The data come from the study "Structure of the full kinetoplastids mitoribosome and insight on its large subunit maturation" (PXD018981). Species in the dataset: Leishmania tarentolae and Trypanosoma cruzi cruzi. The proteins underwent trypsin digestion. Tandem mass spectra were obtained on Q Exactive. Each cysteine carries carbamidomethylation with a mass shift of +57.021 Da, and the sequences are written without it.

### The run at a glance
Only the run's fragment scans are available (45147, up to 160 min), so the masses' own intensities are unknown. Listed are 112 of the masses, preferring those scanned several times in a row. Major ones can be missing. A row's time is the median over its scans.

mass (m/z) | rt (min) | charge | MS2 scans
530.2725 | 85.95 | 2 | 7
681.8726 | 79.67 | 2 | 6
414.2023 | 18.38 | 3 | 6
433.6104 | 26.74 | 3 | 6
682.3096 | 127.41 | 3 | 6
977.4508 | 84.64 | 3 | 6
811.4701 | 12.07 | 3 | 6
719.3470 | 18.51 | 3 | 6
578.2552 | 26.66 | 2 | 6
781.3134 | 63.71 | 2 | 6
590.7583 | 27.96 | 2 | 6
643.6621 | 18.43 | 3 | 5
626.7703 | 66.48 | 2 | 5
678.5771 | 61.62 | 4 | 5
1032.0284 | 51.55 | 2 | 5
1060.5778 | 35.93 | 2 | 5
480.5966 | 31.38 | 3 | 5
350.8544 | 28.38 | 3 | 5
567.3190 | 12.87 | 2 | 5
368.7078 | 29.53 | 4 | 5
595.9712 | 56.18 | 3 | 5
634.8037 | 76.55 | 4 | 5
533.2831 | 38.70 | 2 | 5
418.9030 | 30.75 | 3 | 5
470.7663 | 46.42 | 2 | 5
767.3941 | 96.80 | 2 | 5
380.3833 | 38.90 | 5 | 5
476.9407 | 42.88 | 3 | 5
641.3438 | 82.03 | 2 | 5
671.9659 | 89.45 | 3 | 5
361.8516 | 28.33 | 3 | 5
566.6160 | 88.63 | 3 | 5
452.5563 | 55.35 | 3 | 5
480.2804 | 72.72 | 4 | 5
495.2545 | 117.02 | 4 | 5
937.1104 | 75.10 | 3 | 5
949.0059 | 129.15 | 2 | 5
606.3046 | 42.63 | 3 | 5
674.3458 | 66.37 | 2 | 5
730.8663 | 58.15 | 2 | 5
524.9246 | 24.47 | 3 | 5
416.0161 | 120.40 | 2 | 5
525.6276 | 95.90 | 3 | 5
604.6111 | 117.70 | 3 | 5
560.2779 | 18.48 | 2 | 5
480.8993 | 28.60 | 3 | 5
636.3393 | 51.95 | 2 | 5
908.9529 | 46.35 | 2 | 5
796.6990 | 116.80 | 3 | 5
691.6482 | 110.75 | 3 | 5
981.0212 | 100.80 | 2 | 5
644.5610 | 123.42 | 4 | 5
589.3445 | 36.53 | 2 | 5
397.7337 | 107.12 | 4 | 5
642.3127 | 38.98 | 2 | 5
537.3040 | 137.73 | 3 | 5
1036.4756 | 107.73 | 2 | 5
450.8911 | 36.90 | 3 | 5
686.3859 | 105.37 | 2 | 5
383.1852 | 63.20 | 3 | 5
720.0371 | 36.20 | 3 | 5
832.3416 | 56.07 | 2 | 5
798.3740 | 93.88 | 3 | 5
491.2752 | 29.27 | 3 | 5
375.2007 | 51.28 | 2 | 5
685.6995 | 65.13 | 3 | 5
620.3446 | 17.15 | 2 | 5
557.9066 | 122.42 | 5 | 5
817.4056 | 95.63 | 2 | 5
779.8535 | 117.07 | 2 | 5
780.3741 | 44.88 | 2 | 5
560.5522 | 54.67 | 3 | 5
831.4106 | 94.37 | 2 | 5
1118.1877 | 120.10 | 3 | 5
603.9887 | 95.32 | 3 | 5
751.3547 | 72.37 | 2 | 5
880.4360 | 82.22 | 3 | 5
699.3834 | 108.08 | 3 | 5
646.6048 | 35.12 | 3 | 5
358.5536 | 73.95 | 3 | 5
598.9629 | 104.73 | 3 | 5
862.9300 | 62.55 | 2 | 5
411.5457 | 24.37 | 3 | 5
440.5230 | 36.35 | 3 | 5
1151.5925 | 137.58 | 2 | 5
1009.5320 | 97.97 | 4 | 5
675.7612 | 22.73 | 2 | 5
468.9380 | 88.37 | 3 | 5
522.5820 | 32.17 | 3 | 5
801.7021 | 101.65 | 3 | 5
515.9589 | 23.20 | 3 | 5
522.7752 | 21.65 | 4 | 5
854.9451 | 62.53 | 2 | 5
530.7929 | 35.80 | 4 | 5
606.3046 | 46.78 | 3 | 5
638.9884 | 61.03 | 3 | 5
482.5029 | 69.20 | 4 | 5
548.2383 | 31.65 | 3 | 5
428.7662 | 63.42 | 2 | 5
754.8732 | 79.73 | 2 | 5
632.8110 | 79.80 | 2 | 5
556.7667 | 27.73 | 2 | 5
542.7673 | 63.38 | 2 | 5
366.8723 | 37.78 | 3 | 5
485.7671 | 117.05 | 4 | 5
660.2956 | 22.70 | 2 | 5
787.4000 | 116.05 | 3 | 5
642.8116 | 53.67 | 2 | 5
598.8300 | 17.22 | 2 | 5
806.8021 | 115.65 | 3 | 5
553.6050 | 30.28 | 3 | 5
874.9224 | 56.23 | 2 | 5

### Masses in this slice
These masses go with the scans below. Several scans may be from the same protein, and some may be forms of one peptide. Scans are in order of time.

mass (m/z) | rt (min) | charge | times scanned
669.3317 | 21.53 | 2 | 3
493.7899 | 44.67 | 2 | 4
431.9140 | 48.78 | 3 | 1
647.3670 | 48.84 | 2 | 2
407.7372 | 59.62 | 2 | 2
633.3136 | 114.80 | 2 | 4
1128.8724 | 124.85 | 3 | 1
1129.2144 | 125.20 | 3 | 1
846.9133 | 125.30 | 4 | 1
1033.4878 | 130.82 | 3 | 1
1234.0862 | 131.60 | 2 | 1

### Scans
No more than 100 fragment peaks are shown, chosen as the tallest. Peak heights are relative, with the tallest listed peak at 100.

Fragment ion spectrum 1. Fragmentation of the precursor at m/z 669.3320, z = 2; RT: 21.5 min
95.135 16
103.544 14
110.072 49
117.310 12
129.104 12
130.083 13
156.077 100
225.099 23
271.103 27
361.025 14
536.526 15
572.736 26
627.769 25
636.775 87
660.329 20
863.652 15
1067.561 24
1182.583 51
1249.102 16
Peak labels: 156.077 -> y1, 271.103 -> y2, 225.099 -> b2, 1067.561 -> b11, 1182.583 -> b12, 660.329 -> precursor-H2O++, 110.072 -> imm H
Suggested sequence: SHVRGSGLTTADH 90%

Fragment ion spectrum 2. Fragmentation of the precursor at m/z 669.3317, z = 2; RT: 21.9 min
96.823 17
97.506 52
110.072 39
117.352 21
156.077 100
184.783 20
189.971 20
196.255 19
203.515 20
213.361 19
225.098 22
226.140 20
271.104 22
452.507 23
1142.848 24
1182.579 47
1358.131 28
Same precursor as scan 1 and at about the same time. Recurring here: that scan's b2, b12, y1 and y2.
Peak labels: 156.077 -> y1, 271.104 -> y2, 225.098 -> b2, 1182.579 -> b12, 110.072 -> imm H
Suggested sequence: SHVRGSGLTTADH 90%

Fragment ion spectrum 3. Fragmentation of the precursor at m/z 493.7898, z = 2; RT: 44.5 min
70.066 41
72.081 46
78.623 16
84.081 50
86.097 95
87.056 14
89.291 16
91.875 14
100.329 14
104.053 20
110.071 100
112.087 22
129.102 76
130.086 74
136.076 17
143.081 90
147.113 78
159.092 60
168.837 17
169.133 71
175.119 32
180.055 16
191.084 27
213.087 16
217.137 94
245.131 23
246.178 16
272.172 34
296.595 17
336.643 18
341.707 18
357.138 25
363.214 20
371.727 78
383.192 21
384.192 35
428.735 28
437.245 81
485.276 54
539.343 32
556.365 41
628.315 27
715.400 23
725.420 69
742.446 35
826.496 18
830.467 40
Peak labels: 175.119 -> y1, 272.172 -> y2, 556.365 -> y4, 742.446 -> y5, 371.727 -> y5++, 437.245 -> y6++, 245.131 -> b2, 715.400 -> b5, 539.343 -> y4-NH3, 725.420 -> y5-NH3, 363.214 -> y5-NH3++, 428.735 -> y6-NH3++, 217.137 -> a2, 485.276 -> precursor-NH3++, 70.066 -> imm P, 84.081 -> imm K-NH3, 86.097 -> imm L/I, 104.053 -> imm M, 112.087 -> imm R-NH3, 159.092 -> imm W
Suggested sequence: LMWKRPR 70%

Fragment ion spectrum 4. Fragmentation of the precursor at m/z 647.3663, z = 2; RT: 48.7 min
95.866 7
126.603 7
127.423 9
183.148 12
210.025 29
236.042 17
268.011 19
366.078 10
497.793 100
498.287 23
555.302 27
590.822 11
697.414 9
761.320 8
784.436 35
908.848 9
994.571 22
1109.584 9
Peak labels: 697.414 -> y6, 784.436 -> y7, 994.571 -> y9, 497.793 -> y9++, 1109.584 -> y10, 555.302 -> y10++, 590.822 -> y11++
Suggested sequence: LADPLSAKSHVR 99%

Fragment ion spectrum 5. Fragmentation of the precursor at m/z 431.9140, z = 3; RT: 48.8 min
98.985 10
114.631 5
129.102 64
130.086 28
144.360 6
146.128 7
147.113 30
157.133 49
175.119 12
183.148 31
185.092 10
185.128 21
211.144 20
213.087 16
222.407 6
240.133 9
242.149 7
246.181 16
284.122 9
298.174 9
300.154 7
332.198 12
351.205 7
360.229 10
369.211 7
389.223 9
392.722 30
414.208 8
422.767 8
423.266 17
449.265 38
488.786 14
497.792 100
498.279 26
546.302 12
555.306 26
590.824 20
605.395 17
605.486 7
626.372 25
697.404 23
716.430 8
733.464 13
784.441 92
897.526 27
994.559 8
The same neutral mass as scan 4, in a different charge state and at about the same time. Shared peaks include that scan's y6, y7, y9++, y10++ and y11++.
Peak labels: 175.119 -> y1, 498.279 -> y4, 626.372 -> y5, 697.404 -> y6, 784.441 -> y7, 392.722 -> y7++, 897.526 -> y8, 449.265 -> y8++, 497.792 -> y9++, 332.198 -> y9+++, 555.306 -> y10++, 590.824 -> y11++, 185.128 -> b2, 300.154 -> b3, 488.786 -> y9-H2O++, 546.302 -> y10-H2O++, 157.133 -> a2, 183.148 -> int(PL-CO), 185.092 -> int(DP-CO), 211.144 -> int(PL), 213.087 -> int(DP), 284.122 -> int(ADP), 298.174 -> int(PLS), 369.211 -> int(PLSA)
Suggested sequence: LADPLSAKSHVR 99%

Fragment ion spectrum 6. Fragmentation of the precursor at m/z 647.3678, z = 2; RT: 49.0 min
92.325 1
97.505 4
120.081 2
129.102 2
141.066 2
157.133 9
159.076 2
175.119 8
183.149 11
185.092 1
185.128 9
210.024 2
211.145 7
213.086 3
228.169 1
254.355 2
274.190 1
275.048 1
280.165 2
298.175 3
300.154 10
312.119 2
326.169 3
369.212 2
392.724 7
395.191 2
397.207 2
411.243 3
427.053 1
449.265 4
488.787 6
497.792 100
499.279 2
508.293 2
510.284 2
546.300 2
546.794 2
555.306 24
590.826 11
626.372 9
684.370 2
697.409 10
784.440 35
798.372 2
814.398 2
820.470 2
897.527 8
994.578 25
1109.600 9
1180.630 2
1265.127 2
Same neutral mass as scan 5, in a different charge state and at about the same time. The peaks in common include scan 5's y6, y7, y7++, y8, y8++, y9++, y10++ and y11++.
Peak labels: 175.119 -> y1, 274.190 -> y2, 411.243 -> y3, 626.372 -> y5, 697.409 -> y6, 784.440 -> y7, 392.724 -> y7++, 897.527 -> y8, 449.265 -> y8++, 994.578 -> y9, 497.792 -> y9++, 1109.600 -> y10, 555.306 -> y10++, 1180.630 -> y11, 590.826 -> y11++, 185.128 -> b2, 300.154 -> b3, 397.207 -> b4, 510.284 -> b5, 488.787 -> y9-H2O++, 546.300 -> y10-H2O++, 546.794 -> y10-NH3++, 157.133 -> a2, 369.212 -> a4, 141.066 -> int(SA-H2O), 159.076 -> int(SA), 183.149 -> int(PL-CO), 185.092 -> int(DP-CO), 211.145 -> int(PL), 213.086 -> int(DP), 280.165 -> int(PLS-H2O), 298.175 -> int(PLS), 326.169 -> int(DPL)
Suggested sequence: LADPLSAKSHVR 99%

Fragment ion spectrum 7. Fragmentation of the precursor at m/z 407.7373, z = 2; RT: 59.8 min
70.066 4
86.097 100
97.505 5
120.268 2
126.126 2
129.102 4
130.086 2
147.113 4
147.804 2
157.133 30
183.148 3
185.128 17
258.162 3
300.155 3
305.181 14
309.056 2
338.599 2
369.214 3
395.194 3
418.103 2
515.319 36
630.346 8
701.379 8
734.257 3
Against scan 4, the neutral mass is about 479.26 Da lighter. Shifted by that mass, divided by the ion's charge: that scan's y7 to 305.181 (y3 here), y9 to 515.319 (y5 here), y9++ to 258.162 (y5++ here).
Peak labels: 147.113 -> y1, 305.181 -> y3, 515.319 -> y5, 258.162 -> y5++, 630.346 -> y6, 701.379 -> y7, 185.128 -> b2, 300.155 -> b3, 129.102 -> y1-H2O, 130.086 -> y1-NH3, 157.133 -> a2, 369.214 -> int(PLSA), 70.066 -> imm P, 86.097 -> imm L/I
Suggested sequence: LADPLSAK 99%

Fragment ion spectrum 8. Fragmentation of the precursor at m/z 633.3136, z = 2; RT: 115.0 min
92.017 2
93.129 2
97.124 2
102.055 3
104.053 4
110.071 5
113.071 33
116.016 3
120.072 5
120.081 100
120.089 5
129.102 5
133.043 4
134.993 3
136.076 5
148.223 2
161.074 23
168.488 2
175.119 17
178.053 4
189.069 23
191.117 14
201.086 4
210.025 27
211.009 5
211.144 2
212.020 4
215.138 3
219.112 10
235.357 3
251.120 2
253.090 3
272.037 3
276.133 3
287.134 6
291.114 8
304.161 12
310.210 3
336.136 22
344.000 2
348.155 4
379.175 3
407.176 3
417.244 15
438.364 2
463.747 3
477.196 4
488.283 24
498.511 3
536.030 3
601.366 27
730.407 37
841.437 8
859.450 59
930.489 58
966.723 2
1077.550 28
Peak labels: 175.119 -> y1, 304.161 -> y2, 417.244 -> y3, 488.283 -> y4, 601.366 -> y5, 730.407 -> y6, 859.450 -> y7, 930.489 -> y8, 1077.550 -> y9, 189.069 -> b2, 336.136 -> b3, 407.176 -> b4, 287.134 -> y2-NH3, 841.437 -> y7-H2O, 161.074 -> a2, 191.117 -> int(FA-CO), 201.086 -> int(AE), 219.112 -> int(FA), 348.155 -> int(FAE), 477.196 -> int(FAEE), 102.055 -> imm E, 104.053 -> imm M, 120.081 -> imm F
Suggested sequence: GMFAEELAIER 99%

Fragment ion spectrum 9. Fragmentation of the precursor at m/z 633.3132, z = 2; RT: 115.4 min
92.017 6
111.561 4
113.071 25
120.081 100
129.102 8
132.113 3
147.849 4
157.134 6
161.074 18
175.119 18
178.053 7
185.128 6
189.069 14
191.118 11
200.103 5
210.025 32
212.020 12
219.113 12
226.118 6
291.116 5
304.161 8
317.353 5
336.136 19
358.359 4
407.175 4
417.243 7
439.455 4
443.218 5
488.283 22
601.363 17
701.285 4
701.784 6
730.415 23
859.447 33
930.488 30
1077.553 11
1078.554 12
The same precursor as scan 8 and at about the same time. Shared peaks include scan 8's y2, y3, y4, y5, y6, y7, y8 and y9.
Peak labels: 175.119 -> y1, 304.161 -> y2, 417.243 -> y3, 488.283 -> y4, 601.363 -> y5, 730.415 -> y6, 859.447 -> y7, 930.488 -> y8, 1077.553 -> y9, 189.069 -> b2, 336.136 -> b3, 407.175 -> b4, 161.074 -> a2, 157.134 -> int(LA-CO), 185.128 -> int(LA), 191.118 -> int(FA-CO), 219.113 -> int(FA), 120.081 -> imm F, 1078.554 -> y9 isotope
Suggested sequence: GMFAEELAIER 99%

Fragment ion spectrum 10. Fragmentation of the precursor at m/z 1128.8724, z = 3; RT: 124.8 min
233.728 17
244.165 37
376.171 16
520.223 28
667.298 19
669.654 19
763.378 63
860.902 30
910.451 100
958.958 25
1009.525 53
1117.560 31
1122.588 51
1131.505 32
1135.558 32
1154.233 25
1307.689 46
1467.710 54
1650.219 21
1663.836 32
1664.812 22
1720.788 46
Peak labels: 244.165 -> y2, 763.378 -> y6, 910.451 -> y7, 1009.525 -> y8, 1122.588 -> y9, 1307.689 -> y11, 1467.710 -> y12, 1663.836 -> y14, 1117.560 -> b9, 1720.788 -> b15, 860.902 -> b15++, 958.958 -> b17++, 1131.505 -> b20++, 520.223 -> int(PYCV)
Suggested sequence: ERSWETKTVGEESSNPVCNALVFPYCVPK at M+1 90%

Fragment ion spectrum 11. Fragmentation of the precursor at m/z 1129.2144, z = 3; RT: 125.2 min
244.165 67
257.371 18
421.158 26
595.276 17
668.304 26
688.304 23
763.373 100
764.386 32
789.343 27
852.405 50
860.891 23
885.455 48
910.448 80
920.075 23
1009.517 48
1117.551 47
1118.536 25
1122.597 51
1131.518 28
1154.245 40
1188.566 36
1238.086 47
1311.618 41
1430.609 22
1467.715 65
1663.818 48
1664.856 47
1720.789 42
Peak labels: 244.165 -> y2, 763.373 -> y6, 910.448 -> y7, 1009.517 -> y8, 1122.597 -> y9, 1467.715 -> y12, 1663.818 -> y14, 688.304 -> b5, 789.343 -> b6, 1117.551 -> b9, 1720.789 -> b15, 860.891 -> b15++, 1131.518 -> b20++
Suggested sequence: ERSWETKTVGEESSNPVCNALVFPYCVPK at M+2 90%

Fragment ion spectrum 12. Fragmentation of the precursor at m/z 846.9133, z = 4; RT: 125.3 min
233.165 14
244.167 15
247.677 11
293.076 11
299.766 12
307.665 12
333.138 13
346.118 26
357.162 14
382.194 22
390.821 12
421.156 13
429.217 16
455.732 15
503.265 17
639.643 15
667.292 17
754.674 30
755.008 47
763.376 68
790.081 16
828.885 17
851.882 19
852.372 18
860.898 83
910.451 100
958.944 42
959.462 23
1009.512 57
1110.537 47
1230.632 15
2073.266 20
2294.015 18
Peak labels: 244.167 -> y2, 503.265 -> y4, 763.376 -> y6, 382.194 -> y6++, 910.451 -> y7, 455.732 -> y7++, 1009.512 -> y8, 860.898 -> b15++, 958.944 -> b17++, 639.643 -> b17+++, 754.674 -> b20+++, 851.882 -> b15-H2O++, 852.372 -> b15-NH3++, 346.118 -> int(CNA), 357.162 -> int(PVC), 421.156 -> int(PYC), 755.008 -> b20+++ isotope
Suggested sequence: ERSWETKTVGEESSNPVCNALVFPYCVPK at M+1 85%

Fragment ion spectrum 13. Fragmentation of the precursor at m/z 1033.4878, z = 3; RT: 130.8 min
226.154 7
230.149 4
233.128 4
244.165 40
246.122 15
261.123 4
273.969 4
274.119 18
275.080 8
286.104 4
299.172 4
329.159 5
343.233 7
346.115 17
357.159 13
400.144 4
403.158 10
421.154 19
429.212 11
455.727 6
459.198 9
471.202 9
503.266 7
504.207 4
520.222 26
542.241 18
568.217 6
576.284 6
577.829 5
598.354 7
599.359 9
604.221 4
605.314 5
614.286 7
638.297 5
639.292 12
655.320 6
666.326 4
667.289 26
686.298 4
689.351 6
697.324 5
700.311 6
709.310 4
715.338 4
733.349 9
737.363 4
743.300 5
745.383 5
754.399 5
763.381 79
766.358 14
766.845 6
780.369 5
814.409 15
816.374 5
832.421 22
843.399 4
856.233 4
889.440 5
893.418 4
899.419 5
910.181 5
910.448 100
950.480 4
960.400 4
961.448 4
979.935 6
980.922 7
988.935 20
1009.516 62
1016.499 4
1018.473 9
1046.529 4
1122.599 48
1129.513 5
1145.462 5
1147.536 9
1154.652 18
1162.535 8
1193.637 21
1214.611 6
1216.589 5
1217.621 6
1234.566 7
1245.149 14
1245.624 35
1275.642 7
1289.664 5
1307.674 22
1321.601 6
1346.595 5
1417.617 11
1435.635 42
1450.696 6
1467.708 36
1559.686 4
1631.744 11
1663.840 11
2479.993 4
Peak labels: 244.165 -> y2, 343.233 -> y3, 503.266 -> y4, 666.326 -> y5, 763.381 -> y6, 910.448 -> y7, 455.727 -> y7++, 1009.516 -> y8, 1122.599 -> y9, 1193.637 -> y10, 1307.674 -> y11, 1467.708 -> y12, 1663.840 -> y14, 274.119 -> b2, 403.158 -> b3, 504.207 -> b4, 733.349 -> b6, 832.421 -> b7, 889.440 -> b8, 1018.473 -> b9, 1147.536 -> b10, 1234.566 -> b11, 1321.601 -> b12, 1435.635 -> b13, 766.845 -> b14++, 1631.744 -> b15, 816.374 -> b15++, 988.935 -> b18++, 226.154 -> y2-H2O, 893.418 -> y7-NH3, 1450.696 -> y12-NH3, 614.286 -> b5-H2O, 715.338 -> b6-H2O, 814.409 -> b7-H2O, 1129.513 -> b10-H2O, 1417.617 -> b13-H2O, 709.310 -> b13-H2O++, 979.935 -> b18-H2O++, 246.122 -> a2, 230.149 -> int(TK), 233.128 -> int(PY-CO), 261.123 -> int(PY), 275.080 -> int(CN), 299.172 -> int(NAL), 346.115 -> int(CNA), 357.159 -> int(PVC), 421.154 -> int(PYC), 459.198 -> int(CNAL), 471.202 -> int(NPVC), 520.222 -> int(PYCV), 542.241 -> int(PVCNA), 655.320 -> int(PVCNAL)
Suggested sequence: SWETKTVGEESSNPVCNALVFPYCVPK 99%

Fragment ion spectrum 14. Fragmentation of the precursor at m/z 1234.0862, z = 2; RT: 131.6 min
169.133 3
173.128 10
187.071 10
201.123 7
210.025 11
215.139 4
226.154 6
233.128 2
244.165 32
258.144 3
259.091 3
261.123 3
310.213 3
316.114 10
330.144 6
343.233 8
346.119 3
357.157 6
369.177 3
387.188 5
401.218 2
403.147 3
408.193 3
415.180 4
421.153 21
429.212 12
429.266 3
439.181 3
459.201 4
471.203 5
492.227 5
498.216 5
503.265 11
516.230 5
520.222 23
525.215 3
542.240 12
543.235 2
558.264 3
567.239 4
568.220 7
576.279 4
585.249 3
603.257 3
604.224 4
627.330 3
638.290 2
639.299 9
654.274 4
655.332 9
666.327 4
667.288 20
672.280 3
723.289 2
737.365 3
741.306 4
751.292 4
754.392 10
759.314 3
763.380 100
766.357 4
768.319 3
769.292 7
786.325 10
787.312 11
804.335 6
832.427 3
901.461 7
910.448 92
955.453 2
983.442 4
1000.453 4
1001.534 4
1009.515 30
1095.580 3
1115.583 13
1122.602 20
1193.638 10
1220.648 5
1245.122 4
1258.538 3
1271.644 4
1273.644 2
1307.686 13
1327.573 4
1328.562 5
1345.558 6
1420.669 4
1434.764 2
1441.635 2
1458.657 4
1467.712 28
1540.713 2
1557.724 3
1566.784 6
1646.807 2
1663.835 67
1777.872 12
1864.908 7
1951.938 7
Relative to scan 13, the neutral mass is about 631.28 Da lighter. The peaks in common include scan 13's y6, y7, y8, y9, y10, y11, y12 and y14. Shifted by that mass: that scan's b9 to 387.188 (b4 here), b13 to 804.335 (b8 here), b15 to 1000.453 (b10 here).
Peak labels: 244.165 -> y2, 343.233 -> y3, 503.265 -> y4, 666.327 -> y5, 763.380 -> y6, 910.448 -> y7, 1009.515 -> y8, 1122.602 -> y9, 1193.638 -> y10, 1307.686 -> y11, 1467.712 -> y12, 1566.784 -> y13, 1663.835 -> y14, 832.427 -> y14++, 1777.872 -> y15, 1864.908 -> y16, 1951.938 -> y17, 201.123 -> b2, 258.144 -> b3, 387.188 -> b4, 516.230 -> b5, 603.257 -> b6, 804.335 -> b8, 1000.453 -> b10, 1345.558 -> b13, 1458.657 -> b14, 1557.724 -> b15, 226.154 -> y2-H2O, 1646.807 -> y14-NH3, 369.177 -> b4-H2O, 498.216 -> b5-H2O, 585.249 -> b6-H2O, 672.280 -> b7-H2O, 786.325 -> b8-H2O, 787.312 -> b8-NH3, 983.442 -> b10-NH3, 1441.635 -> b14-NH3, 173.128 -> a2, 187.071 -> int(GE), 233.128 -> int(PY-CO), 259.091 -> int(EE), 261.123 -> int(PY), 316.114 -> int(GEE), 346.119 -> int(CNA), 357.157 -> int(PVC), 403.147 -> int(GEES), 408.193 -> int(FPY), 415.180 -> int(VGEE), 421.153 -> int(PYC), 459.201 -> int(CNAL), 471.203 -> int(NPVC), 520.222 -> int(PYCV), 542.240 -> int(PVCNA), 568.220 -> int(FPYC)
Suggested sequence: TVGEESSNPVCNALVFPYCVPK 99%

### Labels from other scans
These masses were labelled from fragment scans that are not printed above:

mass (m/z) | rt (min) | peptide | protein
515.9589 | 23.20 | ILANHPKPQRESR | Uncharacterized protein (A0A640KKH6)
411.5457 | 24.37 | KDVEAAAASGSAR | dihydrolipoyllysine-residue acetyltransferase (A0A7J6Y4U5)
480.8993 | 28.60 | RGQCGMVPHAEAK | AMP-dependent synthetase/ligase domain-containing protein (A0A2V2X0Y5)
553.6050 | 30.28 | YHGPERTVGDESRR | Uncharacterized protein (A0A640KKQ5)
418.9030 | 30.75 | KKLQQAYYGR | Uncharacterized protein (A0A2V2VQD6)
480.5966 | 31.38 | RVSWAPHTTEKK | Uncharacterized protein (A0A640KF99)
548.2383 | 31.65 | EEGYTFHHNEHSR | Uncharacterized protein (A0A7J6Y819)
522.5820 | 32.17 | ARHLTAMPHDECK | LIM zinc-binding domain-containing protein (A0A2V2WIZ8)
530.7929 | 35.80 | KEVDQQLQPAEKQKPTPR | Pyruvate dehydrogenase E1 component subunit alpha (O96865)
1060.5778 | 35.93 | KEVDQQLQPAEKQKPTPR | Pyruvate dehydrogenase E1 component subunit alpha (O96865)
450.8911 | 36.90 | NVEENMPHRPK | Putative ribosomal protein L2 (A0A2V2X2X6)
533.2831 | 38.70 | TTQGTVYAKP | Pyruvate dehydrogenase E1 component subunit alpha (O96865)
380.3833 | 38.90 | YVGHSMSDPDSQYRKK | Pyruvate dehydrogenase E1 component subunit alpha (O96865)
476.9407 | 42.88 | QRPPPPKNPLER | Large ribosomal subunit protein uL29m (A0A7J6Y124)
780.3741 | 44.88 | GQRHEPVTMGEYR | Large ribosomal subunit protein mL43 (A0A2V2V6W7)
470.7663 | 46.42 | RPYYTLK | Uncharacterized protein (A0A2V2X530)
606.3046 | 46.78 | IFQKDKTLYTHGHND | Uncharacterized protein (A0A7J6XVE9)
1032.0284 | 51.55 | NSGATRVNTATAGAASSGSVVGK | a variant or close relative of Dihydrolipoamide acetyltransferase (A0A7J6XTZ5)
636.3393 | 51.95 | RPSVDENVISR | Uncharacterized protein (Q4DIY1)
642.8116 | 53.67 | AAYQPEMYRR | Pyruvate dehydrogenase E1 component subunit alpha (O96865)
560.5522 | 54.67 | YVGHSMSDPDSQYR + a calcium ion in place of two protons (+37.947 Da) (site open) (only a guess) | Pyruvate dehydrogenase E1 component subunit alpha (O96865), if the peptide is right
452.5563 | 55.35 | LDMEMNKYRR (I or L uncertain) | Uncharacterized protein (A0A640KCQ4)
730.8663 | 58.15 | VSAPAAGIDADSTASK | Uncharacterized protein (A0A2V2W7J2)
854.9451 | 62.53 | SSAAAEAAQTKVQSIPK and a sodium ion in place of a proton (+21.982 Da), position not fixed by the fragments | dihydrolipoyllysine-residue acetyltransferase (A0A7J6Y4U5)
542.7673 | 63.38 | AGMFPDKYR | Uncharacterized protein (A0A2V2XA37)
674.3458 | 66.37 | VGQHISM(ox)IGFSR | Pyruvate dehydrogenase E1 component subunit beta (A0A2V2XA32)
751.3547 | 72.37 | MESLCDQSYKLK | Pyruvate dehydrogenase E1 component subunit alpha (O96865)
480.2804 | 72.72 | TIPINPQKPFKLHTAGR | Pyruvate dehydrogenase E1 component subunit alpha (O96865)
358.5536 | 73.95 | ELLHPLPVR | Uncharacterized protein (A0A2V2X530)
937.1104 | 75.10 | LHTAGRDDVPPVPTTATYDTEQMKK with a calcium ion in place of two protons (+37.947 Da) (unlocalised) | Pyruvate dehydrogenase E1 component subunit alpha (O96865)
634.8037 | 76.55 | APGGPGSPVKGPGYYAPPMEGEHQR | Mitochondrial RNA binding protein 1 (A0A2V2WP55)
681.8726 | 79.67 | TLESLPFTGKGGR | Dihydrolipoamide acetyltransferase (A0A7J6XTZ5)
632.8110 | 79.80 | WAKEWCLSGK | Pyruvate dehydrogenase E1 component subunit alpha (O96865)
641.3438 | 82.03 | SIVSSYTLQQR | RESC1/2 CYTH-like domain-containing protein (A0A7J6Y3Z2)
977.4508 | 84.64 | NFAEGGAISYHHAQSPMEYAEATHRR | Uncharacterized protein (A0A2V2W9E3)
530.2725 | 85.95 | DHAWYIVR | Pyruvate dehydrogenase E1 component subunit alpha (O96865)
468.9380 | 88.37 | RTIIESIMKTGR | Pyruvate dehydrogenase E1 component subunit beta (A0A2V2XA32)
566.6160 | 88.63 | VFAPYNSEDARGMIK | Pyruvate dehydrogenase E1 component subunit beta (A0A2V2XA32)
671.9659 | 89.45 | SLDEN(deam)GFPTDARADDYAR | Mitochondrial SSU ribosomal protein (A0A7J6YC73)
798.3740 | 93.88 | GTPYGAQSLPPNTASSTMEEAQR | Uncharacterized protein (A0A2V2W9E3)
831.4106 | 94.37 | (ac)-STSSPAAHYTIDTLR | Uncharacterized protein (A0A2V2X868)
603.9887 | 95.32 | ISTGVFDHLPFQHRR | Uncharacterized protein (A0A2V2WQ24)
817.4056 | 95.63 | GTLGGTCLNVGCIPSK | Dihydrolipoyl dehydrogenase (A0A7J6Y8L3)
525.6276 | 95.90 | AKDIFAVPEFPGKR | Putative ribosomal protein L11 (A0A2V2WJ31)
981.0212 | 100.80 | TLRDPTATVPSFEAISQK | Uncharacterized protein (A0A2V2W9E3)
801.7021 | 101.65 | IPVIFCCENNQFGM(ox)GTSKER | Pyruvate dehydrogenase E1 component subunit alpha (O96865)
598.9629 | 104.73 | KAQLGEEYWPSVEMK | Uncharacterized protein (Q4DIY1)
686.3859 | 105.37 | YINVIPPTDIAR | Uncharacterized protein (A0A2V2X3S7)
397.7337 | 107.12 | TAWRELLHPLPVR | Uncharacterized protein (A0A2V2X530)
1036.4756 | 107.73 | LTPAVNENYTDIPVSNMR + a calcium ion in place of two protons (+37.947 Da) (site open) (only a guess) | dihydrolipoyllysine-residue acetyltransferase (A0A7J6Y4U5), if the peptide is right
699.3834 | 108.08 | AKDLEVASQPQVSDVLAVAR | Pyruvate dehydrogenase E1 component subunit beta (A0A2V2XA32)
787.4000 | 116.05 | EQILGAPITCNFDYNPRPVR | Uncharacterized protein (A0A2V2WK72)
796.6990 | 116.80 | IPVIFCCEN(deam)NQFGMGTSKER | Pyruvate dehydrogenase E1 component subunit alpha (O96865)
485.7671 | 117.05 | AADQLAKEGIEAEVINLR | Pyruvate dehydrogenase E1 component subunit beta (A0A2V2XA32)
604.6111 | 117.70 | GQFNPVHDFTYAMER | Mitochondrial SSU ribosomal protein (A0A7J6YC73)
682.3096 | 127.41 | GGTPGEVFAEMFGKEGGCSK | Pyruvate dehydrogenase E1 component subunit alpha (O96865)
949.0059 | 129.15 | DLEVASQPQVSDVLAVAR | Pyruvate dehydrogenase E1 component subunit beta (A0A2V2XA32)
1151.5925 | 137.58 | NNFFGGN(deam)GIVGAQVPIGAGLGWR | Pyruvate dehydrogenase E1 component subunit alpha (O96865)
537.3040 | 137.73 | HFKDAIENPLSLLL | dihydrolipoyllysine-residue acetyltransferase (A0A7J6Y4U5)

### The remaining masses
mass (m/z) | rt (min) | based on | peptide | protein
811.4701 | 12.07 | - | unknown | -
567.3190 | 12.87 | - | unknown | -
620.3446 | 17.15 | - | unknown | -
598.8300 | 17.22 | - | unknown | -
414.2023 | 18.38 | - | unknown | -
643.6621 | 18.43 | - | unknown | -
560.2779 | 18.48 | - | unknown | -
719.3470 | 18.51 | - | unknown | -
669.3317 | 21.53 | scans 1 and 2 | SHVRGSGLTTADH | Uncharacterized protein (A0A2V2X350)
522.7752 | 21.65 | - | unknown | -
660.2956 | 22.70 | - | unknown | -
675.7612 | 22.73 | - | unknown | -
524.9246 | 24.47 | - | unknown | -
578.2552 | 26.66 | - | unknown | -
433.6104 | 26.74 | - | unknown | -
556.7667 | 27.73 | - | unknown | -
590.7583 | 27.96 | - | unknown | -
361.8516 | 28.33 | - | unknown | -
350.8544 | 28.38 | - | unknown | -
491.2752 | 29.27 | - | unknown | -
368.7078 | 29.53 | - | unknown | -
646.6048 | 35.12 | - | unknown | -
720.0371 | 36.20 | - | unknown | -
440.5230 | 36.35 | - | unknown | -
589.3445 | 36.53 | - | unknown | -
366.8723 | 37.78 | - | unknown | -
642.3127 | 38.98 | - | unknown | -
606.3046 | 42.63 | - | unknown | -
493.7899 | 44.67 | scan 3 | LMWKRPR (uncertain) | Uncharacterized protein (A0A2V2X350), if the peptide is right
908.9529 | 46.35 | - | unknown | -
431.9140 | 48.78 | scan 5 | LADPLSAKSHVR | Uncharacterized protein (A0A2V2X350)
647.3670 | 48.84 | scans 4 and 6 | LADPLSAKSHVR | Uncharacterized protein (A0A2V2X350)
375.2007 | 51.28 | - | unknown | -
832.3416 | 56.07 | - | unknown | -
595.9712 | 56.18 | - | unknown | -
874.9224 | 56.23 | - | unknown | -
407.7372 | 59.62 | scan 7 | LADPLSAK | Uncharacterized protein (A0A2V2X350)
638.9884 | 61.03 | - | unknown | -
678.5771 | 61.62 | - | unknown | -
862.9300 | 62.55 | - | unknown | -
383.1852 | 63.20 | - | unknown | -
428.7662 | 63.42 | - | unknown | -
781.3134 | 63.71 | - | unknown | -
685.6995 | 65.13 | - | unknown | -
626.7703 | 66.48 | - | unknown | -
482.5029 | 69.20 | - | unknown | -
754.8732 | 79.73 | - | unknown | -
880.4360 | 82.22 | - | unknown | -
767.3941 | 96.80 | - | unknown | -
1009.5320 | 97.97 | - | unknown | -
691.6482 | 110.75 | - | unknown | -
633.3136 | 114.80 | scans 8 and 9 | GMFAEELAIER | Uncharacterized protein (A0A2V2X350)
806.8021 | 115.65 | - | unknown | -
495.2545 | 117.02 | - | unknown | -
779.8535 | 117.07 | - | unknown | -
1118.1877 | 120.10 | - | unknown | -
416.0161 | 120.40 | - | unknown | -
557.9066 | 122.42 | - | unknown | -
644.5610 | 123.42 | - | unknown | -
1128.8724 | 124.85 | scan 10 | ERSWETKTVGEESSNPVCNALVFPYCVPK at M+1 | Uncharacterized protein (A0A2V2X350)
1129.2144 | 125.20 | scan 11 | ERSWETKTVGEESSNPVCNALVFPYCVPK at M+2 | Uncharacterized protein (A0A2V2X350)
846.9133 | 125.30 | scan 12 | ERSWETKTVGEESSNPVCNALVFPYCVPK at M+1 | Uncharacterized protein (A0A2V2X350)
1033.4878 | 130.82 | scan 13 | SWETKTVGEESSNPVCNALVFPYCVPK | Uncharacterized protein (A0A2V2X350)
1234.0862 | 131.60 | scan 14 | TVGEESSNPVCNALVFPYCVPK | Uncharacterized protein (A0A2V2X350)

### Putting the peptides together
- Scans 1, 2, 4, 5, 6, 7, 8, 9, 10, 11, 12, 13 and 14: 7 peptides of Uncharacterized protein (C3747_33g76, A0A2V2X350, Trypanosoma cruzi). These scans cover residues 62-72, 129-157 and 165-185 of its 185 residues. Scan 3 may belong here too.